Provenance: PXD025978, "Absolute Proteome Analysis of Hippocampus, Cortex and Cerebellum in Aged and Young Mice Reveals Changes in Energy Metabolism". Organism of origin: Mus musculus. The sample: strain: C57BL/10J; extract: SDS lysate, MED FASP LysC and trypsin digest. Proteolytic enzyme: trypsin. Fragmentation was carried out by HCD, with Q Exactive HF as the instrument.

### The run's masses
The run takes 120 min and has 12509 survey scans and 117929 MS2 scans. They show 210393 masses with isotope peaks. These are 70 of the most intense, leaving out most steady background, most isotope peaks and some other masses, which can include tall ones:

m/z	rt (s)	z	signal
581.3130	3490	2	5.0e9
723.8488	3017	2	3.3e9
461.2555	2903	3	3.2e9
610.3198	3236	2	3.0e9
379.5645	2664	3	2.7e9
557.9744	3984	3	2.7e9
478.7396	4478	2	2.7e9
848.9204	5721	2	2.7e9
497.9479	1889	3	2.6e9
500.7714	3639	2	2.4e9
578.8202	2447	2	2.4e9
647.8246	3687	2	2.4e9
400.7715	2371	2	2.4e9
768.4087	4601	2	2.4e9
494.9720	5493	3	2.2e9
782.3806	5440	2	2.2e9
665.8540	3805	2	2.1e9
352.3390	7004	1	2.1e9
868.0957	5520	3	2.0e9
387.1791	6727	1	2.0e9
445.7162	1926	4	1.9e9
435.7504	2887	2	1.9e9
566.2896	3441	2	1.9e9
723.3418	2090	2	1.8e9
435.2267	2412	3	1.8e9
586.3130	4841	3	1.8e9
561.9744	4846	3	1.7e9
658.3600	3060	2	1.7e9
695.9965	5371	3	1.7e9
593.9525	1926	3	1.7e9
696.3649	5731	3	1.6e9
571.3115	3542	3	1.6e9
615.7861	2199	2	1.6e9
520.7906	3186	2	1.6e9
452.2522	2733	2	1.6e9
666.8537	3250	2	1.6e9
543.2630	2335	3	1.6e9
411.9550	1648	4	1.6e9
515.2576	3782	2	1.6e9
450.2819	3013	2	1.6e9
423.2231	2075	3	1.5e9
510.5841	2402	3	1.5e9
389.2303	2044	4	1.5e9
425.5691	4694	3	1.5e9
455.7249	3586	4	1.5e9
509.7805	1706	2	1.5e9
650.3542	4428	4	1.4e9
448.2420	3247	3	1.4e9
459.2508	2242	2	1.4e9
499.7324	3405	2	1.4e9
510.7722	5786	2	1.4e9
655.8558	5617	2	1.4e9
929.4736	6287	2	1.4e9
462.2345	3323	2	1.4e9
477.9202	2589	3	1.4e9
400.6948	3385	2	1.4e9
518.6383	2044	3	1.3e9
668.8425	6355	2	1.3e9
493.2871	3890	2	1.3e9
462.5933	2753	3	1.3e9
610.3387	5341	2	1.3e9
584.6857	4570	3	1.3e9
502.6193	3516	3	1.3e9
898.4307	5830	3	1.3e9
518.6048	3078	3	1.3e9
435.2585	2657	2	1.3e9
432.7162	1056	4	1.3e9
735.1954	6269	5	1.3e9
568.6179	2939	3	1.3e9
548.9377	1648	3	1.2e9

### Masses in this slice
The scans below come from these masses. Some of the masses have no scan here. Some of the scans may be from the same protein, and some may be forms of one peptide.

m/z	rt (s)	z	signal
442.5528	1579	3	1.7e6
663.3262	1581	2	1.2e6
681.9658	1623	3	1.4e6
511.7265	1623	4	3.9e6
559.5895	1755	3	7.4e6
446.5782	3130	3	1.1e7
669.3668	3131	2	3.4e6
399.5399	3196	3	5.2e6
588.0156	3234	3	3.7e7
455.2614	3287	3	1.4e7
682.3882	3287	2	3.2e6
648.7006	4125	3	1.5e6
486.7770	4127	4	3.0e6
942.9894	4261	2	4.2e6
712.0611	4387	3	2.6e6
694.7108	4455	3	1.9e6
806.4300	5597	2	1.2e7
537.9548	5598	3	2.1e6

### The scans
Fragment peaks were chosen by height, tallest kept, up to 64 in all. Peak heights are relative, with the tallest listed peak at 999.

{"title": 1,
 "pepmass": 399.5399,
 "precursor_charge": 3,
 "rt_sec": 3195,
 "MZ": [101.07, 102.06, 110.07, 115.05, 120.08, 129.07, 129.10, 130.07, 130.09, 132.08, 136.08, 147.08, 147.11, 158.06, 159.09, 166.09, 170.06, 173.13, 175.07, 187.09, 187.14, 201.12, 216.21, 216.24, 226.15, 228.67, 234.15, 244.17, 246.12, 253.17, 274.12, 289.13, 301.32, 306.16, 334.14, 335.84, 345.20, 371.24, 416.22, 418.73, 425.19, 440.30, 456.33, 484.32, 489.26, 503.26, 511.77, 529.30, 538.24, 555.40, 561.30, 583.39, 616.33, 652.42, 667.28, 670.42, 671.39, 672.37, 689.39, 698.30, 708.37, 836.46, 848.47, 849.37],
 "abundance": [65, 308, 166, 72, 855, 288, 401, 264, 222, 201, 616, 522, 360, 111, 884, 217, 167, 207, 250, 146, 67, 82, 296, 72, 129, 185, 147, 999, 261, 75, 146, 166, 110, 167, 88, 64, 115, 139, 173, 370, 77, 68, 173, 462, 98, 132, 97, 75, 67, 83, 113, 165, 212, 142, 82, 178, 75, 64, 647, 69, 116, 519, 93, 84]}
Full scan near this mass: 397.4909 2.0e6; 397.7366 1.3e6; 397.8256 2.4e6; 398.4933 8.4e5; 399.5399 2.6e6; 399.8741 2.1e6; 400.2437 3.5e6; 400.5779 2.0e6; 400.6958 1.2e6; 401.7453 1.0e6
Explained peaks: 102.06 E immonium | 120.08 F immonium | 129.10 y1-H2O | 130.09 y1-NH3 | 147.08 a2 | 147.11 y1 | 159.09 W immonium | 175.07 b2 | 234.15 y2 | 345.20 y6++ | 418.73 y7++ | 503.26 y8-NH3++ | 511.77 y8++ | 672.37 y6-NH3 | 689.39 y6 | 836.46 y7
Hits:
* SSWFGLRESK: 99%
From: Rab11 family-interacting protein 5 (Rab11fip5, Q8R361)
Looks chimeric with: LRTIVSIGDPK [z=3] - 244.17 y2 | 371.24 b3 | 416.22 y4 | 484.32 b4 | 529.30 y5 | 583.39 b5 | 616.33 y6 | 670.42 b6

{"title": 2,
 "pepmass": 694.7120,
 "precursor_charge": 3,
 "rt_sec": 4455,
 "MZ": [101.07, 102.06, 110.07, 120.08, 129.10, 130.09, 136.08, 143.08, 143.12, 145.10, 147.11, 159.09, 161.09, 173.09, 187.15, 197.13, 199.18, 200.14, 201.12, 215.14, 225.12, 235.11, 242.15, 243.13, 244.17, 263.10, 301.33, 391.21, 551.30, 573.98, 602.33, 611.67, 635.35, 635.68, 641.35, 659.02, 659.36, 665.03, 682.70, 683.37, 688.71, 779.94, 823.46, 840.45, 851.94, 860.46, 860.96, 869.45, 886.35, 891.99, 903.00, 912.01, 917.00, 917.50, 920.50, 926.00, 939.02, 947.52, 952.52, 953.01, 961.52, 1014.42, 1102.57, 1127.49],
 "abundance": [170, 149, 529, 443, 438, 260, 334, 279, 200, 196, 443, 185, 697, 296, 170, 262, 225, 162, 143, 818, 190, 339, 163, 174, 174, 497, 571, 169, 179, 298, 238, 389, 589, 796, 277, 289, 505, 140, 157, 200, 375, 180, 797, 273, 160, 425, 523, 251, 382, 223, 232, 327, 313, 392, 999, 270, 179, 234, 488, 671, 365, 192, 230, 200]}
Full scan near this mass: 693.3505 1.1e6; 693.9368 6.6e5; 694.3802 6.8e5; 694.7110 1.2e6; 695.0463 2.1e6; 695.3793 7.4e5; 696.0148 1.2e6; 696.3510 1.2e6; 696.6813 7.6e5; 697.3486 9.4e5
Explained peaks: 101.07 Q immonium | 102.06 a1 | 110.07 H immonium | 120.08 F immonium | 143.08 y2-H2O | 161.09 y2 | 215.14 a2 | 225.12 b2-H2O | 242.15 QL internal | 243.13 b2 | 688.71 p-H2O+++ | 779.94 y14++ | 823.46 y15++ | 860.46 b15-H2O++ | 860.96 b15-H2O++ 13C | 869.45 b15++ | 891.99 y16++ | 917.00 b16-H2O++ | 917.50 b16-H2O++ 13C | 920.50 y17++ | 926.00 b16++ | 952.52 b17-H2O++ | 953.01 b17-NH3++ | 961.52 b17++
Hits:
* ELGHSTQQFRRVLGQLAAA: 90%
From: Breast cancer anti-estrogen resistance protein 1 (Bcar1, Q61140)

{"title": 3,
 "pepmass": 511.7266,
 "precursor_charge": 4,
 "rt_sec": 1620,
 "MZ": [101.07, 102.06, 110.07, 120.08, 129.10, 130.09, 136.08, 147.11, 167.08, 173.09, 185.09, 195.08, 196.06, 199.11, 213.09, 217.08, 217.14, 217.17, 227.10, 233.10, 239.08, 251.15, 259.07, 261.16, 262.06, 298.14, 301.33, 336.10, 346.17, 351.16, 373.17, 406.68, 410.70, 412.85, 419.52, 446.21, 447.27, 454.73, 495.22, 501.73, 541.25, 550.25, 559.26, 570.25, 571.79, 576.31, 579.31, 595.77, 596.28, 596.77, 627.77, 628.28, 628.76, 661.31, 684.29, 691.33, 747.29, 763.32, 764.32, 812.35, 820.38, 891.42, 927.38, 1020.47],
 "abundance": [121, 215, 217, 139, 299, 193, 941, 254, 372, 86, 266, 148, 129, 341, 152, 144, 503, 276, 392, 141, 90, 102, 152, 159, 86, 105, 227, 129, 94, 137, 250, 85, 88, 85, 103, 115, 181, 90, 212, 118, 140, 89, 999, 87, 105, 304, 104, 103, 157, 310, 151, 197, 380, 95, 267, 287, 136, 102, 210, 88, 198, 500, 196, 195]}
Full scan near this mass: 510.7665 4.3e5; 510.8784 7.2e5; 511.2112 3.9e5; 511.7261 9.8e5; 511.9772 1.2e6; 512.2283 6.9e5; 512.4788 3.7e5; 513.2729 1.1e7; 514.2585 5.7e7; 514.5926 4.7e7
Explained peaks: 101.07 Q immonium | 102.06 E immonium | 120.08 F immonium | 129.10 y1-H2O | 130.09 y1-NH3 | 136.08 Y immonium | 147.11 y1 | 185.09 DP-CO internal | 199.11 PE-CO internal | 213.09 DP internal | 227.10 PE internal | 239.08 a2 | 298.14 PEA internal | 346.17 y6++ | 373.17 y10+++ | 406.68 b6++ | 410.70 y7++ | 446.21 y8++ | 447.27 y4 | 501.73 y9-H2O++ | 550.25 y10-H2O++ | 559.26 y10++ | 570.25 b4 | 576.31 y5 | 684.29 b5 | 691.33 y6 | 812.35 b6 | 820.38 y7 | 891.42 y8 | 927.38 b7 | 1020.47 y9
Hits:
* YCRFNQDPEAEDEGRSK: 99%
From: Arginyl-tRNA--protein transferase 1 (Ate1, Q9Z2A5)

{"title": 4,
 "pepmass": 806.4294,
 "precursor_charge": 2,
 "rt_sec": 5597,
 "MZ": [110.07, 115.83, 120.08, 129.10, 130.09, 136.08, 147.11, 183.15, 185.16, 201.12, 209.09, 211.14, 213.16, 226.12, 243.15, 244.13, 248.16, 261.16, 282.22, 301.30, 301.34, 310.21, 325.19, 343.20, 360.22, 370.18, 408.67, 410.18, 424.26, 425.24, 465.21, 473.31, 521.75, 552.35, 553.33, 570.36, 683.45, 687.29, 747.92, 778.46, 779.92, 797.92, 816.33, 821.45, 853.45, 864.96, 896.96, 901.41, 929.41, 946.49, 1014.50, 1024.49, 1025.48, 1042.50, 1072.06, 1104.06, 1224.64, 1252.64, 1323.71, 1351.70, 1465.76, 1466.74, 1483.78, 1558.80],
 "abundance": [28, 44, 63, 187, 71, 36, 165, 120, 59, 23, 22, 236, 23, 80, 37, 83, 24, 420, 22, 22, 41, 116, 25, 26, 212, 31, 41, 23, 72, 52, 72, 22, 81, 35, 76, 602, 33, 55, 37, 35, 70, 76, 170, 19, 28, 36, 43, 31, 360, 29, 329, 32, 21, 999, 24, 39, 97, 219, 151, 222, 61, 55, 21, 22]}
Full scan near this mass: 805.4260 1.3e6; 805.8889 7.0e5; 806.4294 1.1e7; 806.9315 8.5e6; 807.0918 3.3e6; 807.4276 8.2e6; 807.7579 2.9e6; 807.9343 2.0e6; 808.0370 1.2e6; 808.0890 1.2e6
Explained peaks: 129.10 y1-H2O | 130.09 y1-NH3 | 147.11 y1 | 183.15 IP-CO internal | 185.16 LV-CO internal | 211.14 IP internal | 213.16 LV internal | 243.15 y2-H2O | 244.13 y2-NH3 | 261.16 y2 | 310.21 PLV internal | 343.20 y3-NH3 | 360.22 y3 | 370.18 b3 | 408.67 b7++ | 410.18 b4-NH3 | 424.26 PLVN internal | 465.21 b8++ | 473.31 y4 | 521.75 b9++ | 553.33 y5-NH3 | 570.36 y5 | 683.45 y6 | 687.29 b6 | 797.92 p-NH3++ | 816.33 b7 | 929.41 b8 | 1014.50 a9 | 1024.49 b9-H2O | 1025.48 b9-NH3 | 1042.50 b9 | 1224.64 a11 | 1252.64 b11 | 1323.71 a12 | 1351.70 b12
Hits:
* [Acetyl]-GNRGMEELIPLVNK: 99%
From: Dynamin-2 (Dnm2, P39054)

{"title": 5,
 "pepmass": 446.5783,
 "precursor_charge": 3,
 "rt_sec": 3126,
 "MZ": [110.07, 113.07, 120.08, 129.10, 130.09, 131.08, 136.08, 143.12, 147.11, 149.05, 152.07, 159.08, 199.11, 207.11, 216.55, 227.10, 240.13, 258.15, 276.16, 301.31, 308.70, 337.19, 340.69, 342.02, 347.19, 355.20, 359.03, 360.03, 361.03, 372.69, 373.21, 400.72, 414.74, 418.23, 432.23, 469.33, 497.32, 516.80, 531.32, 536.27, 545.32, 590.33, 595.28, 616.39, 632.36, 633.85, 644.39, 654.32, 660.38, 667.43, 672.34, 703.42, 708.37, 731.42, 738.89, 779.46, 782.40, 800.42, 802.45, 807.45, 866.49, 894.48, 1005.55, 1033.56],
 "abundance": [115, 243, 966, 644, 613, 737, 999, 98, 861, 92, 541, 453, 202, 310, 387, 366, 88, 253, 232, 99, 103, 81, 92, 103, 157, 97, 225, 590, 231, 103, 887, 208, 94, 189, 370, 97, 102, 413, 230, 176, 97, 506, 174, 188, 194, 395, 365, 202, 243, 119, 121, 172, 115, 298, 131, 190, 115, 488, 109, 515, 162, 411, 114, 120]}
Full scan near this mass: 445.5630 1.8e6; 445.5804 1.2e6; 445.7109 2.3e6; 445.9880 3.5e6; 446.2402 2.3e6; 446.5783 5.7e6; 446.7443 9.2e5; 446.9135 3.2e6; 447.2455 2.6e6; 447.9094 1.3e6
Explained peaks: 120.08 F immonium | 129.10 y1-H2O | 130.09 y1-NH3 | 131.08 a2 | 136.08 Y immonium | 147.11 y1 | 159.08 b2 | 199.11 PE-CO internal | 227.10 PE internal | 258.15 y2-H2O | 276.16 y2 | 355.20 y3-H2O | 373.21 y3 | 516.80 y9++ | 536.27 y4 | 590.33 y10++ | 633.85 y11++
Hits:
* ASFLRAGVYPEK: 99%
From: Dynamin-2 (Dnm2, P39054)

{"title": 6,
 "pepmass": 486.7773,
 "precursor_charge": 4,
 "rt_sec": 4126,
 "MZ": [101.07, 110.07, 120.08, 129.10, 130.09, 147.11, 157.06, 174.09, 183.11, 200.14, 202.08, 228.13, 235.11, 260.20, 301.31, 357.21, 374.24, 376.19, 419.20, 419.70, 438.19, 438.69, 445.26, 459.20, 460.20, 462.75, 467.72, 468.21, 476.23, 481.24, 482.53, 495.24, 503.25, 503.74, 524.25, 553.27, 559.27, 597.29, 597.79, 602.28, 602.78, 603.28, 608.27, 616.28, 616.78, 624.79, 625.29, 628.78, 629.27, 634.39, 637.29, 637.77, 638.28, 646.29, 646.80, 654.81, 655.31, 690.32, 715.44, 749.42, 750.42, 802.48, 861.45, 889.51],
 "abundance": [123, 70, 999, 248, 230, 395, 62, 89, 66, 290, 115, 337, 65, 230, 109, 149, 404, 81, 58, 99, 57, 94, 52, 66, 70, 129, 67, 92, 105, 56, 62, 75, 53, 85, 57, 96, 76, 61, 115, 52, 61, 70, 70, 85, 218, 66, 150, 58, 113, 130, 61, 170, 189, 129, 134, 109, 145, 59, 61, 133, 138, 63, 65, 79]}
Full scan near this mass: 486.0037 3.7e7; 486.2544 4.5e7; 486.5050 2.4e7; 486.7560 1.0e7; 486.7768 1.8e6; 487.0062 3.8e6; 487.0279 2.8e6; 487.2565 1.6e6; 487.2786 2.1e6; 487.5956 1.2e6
Explained peaks: 101.07 a1 | 129.10 y1-H2O | 130.09 y1-NH3 | 147.11 y1 | 200.14 y3-NH3++ | 260.20 y2 | 445.26 y8++ | 462.75 b9-H2O++ | 553.27 b5-NH3 | 715.44 y6 | 802.48 y7 | 889.51 y8
Hits:
* QPRTSLSTALSSGLERLK: 90%
From: Rab11 family-interacting protein 5 (Rab11fip5, Q8R361)

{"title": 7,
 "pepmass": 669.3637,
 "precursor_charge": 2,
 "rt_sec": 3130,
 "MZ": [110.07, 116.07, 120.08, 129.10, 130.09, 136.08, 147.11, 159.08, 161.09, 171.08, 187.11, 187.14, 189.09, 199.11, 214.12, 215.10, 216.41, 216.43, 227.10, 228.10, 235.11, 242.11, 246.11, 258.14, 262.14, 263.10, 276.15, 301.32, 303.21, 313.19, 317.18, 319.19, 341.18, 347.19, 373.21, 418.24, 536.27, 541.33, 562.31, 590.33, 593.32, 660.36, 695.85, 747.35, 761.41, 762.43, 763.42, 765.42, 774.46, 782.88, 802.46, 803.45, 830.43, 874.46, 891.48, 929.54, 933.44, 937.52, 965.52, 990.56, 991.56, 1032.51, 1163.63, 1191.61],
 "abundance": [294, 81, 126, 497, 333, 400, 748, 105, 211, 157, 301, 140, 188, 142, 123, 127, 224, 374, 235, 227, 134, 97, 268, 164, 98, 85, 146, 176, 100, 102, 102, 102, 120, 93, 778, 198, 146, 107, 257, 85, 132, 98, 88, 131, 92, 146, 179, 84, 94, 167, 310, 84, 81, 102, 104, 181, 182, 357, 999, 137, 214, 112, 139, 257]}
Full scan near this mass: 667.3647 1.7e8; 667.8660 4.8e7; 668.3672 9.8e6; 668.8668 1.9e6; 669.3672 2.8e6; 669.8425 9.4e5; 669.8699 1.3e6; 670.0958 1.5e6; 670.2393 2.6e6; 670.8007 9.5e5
Same neutral mass as scan 5, in a different charge state and at about the same time. Shared peaks include scan 5's b2, y1, y2, y3, y4 and y10++.
Explained peaks: 120.08 F immonium | 129.10 y1-H2O | 130.09 y1-NH3 | 136.08 Y immonium | 147.11 y1 | 159.08 b2 | 258.14 y2-H2O | 276.15 y2 | 373.21 y3 | 536.27 y4 | 590.33 y10++ | 660.36 p-H2O++ | 774.46 a8 | 802.46 b8 | 937.52 a9 | 965.52 b9 | 1191.61 b11
Hits:
* ASFLRAGVYPEK: 90%
From: Dynamin-2 (Dnm2, P39054)

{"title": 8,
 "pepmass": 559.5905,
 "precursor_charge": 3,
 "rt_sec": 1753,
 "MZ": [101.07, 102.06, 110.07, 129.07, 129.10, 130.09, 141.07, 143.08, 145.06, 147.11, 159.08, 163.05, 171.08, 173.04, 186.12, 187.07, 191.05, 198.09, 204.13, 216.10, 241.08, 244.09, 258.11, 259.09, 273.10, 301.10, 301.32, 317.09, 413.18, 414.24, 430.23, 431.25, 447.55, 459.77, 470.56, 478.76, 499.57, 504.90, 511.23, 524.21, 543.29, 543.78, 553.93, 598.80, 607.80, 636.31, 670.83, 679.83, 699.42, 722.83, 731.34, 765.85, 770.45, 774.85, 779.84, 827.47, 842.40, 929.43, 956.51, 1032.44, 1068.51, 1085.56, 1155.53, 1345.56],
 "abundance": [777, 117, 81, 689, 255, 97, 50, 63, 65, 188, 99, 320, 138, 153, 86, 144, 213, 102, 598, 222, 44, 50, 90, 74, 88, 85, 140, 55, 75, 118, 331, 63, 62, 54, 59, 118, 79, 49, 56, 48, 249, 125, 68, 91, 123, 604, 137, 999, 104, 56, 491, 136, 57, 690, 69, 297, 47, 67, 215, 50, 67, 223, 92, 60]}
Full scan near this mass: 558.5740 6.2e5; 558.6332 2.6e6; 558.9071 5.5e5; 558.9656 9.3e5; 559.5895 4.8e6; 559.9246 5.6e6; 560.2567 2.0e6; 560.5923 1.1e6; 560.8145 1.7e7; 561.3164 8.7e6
Explained peaks: 101.07 a2 | 102.06 E immonium | 129.07 b2 | 129.10 y1-H2O | 130.09 y1-NH3 | 141.07 AS-H2O internal | 145.06 SG internal | 147.11 y1 | 159.08 AS internal | 163.05 SC-CO internal | 173.04 SC-H2O internal | 186.12 y2-H2O | 187.07 GE internal | 191.05 SC internal | 198.09 b3-H2O | 204.13 y2 | 216.10 b3 | 241.08 EE-H2O internal | 258.11 EGA internal | 259.09 EE internal | 301.10 b4-H2O | 414.24 y8++ | 430.23 y4 | 478.76 y9++ | 543.29 y10++ | 598.80 y11-H2O++ | 607.80 y11++ | 636.31 y12++ | 670.83 y13-H2O++ | 679.83 y13++ | 699.42 y6 | 722.83 y14-NH3++ | 731.34 y14++ | 765.85 y15-H2O++ | 770.45 y7 | 774.85 y15++ | 827.47 y8 | 956.51 y9 | 1085.56 y10
Hits:
* GASCSGEEEGARLPEGK: 99%
From: Rab11 family-interacting protein 5 (Rab11fip5, Q8R361)

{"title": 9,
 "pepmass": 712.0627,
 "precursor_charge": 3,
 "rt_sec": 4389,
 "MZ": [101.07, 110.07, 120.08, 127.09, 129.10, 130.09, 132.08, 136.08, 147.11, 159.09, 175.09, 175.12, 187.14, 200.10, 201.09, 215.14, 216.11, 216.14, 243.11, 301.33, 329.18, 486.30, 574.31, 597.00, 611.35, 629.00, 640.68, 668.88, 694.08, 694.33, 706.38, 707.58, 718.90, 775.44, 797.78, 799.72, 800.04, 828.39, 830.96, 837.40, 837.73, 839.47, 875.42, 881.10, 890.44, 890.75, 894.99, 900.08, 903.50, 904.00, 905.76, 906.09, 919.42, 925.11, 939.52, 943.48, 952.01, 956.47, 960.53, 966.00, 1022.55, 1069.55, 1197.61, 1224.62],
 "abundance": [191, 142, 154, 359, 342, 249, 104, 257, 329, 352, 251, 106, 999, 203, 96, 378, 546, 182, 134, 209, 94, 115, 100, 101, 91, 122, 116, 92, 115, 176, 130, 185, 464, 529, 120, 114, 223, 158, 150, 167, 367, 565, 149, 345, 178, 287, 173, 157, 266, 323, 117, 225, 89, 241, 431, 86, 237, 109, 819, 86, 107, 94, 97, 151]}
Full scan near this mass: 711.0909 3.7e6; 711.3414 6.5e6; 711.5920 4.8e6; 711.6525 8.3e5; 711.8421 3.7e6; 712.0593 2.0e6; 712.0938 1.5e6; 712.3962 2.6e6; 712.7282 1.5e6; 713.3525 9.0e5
Explained peaks: 101.07 Q immonium | 110.07 H immonium | 175.12 y1 | 187.14 a2 | 215.14 b2 | 329.18 b3 | 486.30 y4 | 611.35 y10++ | 640.68 y16+++ | 706.38 p-NH3+++ | 718.90 y12++ | 775.44 y13++ | 830.96 y14-NH3++ | 839.47 y14++ | 894.99 y15-NH3++ | 903.50 y15++ | 904.00 y15++ 13C | 952.01 y16-NH3++ | 960.53 y16++
Hits:
* TLNQQLTNHIRESLPTLR: 90%
From: Dynamin-2 (Dnm2, P39054)

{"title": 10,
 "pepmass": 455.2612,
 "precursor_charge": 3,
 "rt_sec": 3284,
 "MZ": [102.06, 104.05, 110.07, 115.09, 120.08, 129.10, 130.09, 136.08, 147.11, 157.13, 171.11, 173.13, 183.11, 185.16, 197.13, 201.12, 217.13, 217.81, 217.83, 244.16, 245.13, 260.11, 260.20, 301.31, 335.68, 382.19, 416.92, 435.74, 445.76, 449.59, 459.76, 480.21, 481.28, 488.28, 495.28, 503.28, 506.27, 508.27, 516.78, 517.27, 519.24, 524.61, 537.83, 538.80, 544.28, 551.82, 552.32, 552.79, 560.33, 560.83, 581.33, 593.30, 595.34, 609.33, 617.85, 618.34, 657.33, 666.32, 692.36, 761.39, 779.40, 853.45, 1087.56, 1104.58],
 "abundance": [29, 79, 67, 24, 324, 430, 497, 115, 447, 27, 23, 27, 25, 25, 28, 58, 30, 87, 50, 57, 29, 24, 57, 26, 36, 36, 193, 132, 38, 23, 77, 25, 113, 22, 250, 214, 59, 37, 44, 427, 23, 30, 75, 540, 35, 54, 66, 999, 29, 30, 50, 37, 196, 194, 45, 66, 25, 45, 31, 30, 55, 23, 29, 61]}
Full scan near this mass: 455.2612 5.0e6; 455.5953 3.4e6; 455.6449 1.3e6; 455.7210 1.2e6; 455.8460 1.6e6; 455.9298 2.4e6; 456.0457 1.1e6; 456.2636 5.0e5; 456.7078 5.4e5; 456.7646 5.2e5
Explained peaks: 102.06 E immonium | 129.10 y1-H2O | 130.09 y1-NH3 | 136.08 Y immonium | 147.11 y1 | 201.12 a2 | 260.20 y2 | 335.68 b5++ | 416.92 y10+++ | 435.74 b7++ | 449.59 p-NH3+++ | 508.27 b8-H2O++ | 517.27 b8++ | 544.28 b9-NH3++ | 552.79 b9++ | 581.33 y5 | 609.33 b10++ | 853.45 b7-NH3 | 1087.56 b9-NH3 | 1104.58 b9
Hits:
* DLRREISYAIK: 99%
From: Dynamin-2 (Dnm2, P39054)

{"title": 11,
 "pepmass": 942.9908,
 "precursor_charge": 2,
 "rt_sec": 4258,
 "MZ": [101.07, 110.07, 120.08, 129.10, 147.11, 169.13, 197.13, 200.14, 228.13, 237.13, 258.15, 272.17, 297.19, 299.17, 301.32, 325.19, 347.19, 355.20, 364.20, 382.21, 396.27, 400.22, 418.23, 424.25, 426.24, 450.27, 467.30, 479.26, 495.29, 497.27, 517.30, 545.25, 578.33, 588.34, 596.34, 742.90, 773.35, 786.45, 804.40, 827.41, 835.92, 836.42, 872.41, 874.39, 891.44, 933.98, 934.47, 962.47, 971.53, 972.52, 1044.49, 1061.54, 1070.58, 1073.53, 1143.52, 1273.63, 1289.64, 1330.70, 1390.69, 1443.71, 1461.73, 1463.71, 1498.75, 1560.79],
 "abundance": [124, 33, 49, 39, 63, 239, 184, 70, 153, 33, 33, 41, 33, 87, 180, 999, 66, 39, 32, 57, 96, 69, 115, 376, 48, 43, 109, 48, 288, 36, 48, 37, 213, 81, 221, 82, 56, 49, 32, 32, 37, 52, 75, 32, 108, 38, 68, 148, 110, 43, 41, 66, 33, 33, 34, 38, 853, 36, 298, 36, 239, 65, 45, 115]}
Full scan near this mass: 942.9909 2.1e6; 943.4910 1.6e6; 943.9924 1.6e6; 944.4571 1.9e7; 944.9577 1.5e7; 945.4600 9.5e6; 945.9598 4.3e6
Explained peaks: 101.07 Q immonium | 129.10 y1-H2O | 147.11 y1 | 169.13 a2 | 197.13 b2 | 200.14 VQ-CO internal | 228.13 VQ internal | 258.15 y2-H2O | 297.19 a3 | 299.17 QVA internal | 325.19 b3 | 347.19 y3 | 400.22 y4-H2O | 418.23 y4 | 424.25 b4 | 467.30 a5 | 495.29 b5 | 517.30 y5 | 578.33 b6-H2O | 588.34 y6 | 596.34 b6 | 804.40 y8 | 835.92 y17-H2O++ | 836.42 y17-NH3++ | 891.44 y9 | 933.98 p-H2O++ | 962.47 y10 | 1061.54 y11 | 1289.64 y13 | 1390.69 y14 | 1443.71 y15-H2O | 1461.73 y15 | 1560.79 y16
Hits:
* PVQVATPMVASSEAVAAEK: 99%
From: Rab11 family-interacting protein 5 (Rab11fip5, Q8R361)

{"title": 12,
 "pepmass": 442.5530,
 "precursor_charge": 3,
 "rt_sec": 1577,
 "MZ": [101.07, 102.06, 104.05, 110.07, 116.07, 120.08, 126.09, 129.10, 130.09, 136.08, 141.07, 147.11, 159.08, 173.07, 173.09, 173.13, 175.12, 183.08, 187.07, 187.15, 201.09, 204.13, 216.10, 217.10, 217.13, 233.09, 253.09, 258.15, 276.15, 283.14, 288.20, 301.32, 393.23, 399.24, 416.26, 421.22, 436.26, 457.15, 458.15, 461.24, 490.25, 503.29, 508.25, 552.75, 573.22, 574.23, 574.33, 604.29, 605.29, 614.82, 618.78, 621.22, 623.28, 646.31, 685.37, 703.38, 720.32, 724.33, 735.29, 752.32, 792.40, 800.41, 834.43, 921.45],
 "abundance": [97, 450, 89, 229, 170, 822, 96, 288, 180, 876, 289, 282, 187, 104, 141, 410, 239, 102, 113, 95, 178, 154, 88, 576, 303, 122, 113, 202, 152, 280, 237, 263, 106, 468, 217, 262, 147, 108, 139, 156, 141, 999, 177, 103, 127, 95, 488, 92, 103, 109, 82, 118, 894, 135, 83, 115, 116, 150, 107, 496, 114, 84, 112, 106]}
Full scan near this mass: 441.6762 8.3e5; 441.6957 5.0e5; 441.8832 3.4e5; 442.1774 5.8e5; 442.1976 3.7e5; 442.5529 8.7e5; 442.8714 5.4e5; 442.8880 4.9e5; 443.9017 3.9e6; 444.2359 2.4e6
Explained peaks: 101.07 Q immonium | 102.06 E immonium | 136.08 Y immonium | 141.07 AS-H2O internal | 159.08 AS internal | 173.09 EA-CO internal | 175.12 y1 | 183.08 EA-H2O internal | 201.09 EA internal | 216.10 SQ internal | 288.20 y2 | 393.23 a3 | 399.24 y3-NH3 | 416.26 y3 | 421.22 b3 | 490.25 b4-H2O | 503.29 y4 | 508.25 b4 | 574.33 y5 | 623.28 b5 | 685.37 y6-H2O | 703.38 y6 | 724.33 a6 | 752.32 b6
Hits:
* RTYSDEASQLR: 99%
From: Rab11 family-interacting protein 5 (Rab11fip5, Q8R361)

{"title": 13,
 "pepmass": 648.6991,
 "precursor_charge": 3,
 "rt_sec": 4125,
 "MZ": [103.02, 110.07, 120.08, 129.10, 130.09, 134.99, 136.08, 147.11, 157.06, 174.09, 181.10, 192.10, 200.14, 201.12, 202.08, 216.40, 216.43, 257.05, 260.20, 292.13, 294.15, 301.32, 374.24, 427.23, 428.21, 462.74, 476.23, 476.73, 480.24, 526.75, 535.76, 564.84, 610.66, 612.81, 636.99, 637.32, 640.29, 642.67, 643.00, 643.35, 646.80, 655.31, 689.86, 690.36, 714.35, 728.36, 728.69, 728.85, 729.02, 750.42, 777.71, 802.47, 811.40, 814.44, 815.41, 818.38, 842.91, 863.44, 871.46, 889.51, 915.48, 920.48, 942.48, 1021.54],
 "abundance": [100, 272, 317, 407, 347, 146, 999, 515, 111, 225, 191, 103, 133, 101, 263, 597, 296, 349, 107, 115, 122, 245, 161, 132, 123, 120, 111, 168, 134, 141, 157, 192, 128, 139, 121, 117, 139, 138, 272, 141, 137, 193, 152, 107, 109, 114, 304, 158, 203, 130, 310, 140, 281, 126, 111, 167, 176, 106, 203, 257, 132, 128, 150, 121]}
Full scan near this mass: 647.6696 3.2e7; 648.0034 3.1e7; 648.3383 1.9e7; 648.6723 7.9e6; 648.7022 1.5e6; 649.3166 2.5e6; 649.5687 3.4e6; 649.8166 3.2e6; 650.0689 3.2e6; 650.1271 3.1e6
Same neutral mass as scan 6, in a different charge state and at about the same time. The peaks in common include that scan's y1, y2, y7 and y8.
Explained peaks: 129.10 y1-H2O | 130.09 y1-NH3 | 147.11 y1 | 200.14 y3-NH3++ | 260.20 y2 | 427.23 b8-H2O++ | 802.47 y7 | 871.46 b8 | 889.51 y8
Hits:
* QPRTSLSTALSSGLERLK: 90%
From: Rab11 family-interacting protein 5 (Rab11fip5, Q8R361)

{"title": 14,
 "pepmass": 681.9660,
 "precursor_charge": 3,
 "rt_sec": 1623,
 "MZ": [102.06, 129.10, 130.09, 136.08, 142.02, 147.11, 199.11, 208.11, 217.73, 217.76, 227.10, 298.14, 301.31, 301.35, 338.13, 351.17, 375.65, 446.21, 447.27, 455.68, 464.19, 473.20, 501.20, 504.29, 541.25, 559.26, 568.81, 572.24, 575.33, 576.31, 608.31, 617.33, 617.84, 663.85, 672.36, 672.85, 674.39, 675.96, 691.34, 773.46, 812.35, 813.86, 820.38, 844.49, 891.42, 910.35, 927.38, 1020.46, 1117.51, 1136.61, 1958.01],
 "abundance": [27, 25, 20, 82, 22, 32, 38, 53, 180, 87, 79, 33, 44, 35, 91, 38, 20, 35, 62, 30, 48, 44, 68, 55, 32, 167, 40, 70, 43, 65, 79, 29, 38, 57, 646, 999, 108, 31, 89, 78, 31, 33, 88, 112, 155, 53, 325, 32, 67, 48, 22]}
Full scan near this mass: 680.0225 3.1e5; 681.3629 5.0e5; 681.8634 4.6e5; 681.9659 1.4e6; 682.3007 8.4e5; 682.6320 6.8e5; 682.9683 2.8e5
Same neutral mass as scan 3, in a different charge state and at about the same time. Shared peaks include scan 3's y4, y5, y6, y7, y8, y8++, y9 and y10++.
Explained peaks: 102.06 E immonium | 129.10 y1-H2O | 130.09 y1-NH3 | 136.08 Y immonium | 147.11 y1 | 298.14 PEA internal | 446.21 y8++ | 447.27 y4 | 455.68 b7-NH3++ | 464.19 b7++ | 559.26 y10++ | 576.31 y5 | 675.96 p-H2O+++ | 691.34 y6 | 812.35 b6 | 820.38 y7 | 891.42 y8 | 910.35 b7-NH3 | 927.38 b7 | 1020.46 y9 | 1117.51 y10
Hits:
* YCRFNQDPEAEDEGRSK: 99%
From: Arginyl-tRNA--protein transferase 1 (Ate1, Q9Z2A5)

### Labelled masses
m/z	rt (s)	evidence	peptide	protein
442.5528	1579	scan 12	RTYSDEASQLR	Rab11fip5
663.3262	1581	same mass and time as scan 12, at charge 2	RTYSDEASQLR	Rab11fip5
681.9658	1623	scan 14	YCRFNQDPEAEDEGRSK	Ate1
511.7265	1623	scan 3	YCRFNQDPEAEDEGRSK	Ate1
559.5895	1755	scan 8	GASCSGEEEGARLPEGK	Rab11fip5
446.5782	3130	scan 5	ASFLRAGVYPEK	Dnm2
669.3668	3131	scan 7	ASFLRAGVYPEK	Dnm2
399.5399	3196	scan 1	SSWFGLRESK	Rab11fip5
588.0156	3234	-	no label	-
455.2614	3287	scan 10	DLRREISYAIK	Dnm2
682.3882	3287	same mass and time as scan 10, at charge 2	DLRREISYAIK	Dnm2
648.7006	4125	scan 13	QPRTSLSTALSSGLERLK	Rab11fip5
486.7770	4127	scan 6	QPRTSLSTALSSGLERLK	Rab11fip5
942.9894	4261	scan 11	PVQVATPMVASSEAVAAEK	Rab11fip5
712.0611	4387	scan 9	TLNQQLTNHIRESLPTLR	Dnm2
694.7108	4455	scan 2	ELGHSTQQFRRVLGQLAAA	Bcar1
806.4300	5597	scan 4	[Acetyl]-GNRGMEELIPLVNK	Dnm2
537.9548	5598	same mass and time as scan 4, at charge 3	[Acetyl]-GNRGMEELIPLVNK	Dnm2

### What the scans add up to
- Scans 1, 6, 8, 11, 12 and 13: 5 peptides of Rab11 family-interacting protein 5 (Rab11fip5, Q8R361). These scans cover residues 304-314, 412-447, 499-508 and 535-552 of its 645 residues.
- Scans 4, 5, 7, 9 and 10: 4 peptides of Dynamin-2 (Dnm2, P39054). These scans cover residues 2-15, 280-297, 383-393 and 618-629 of its 870 residues.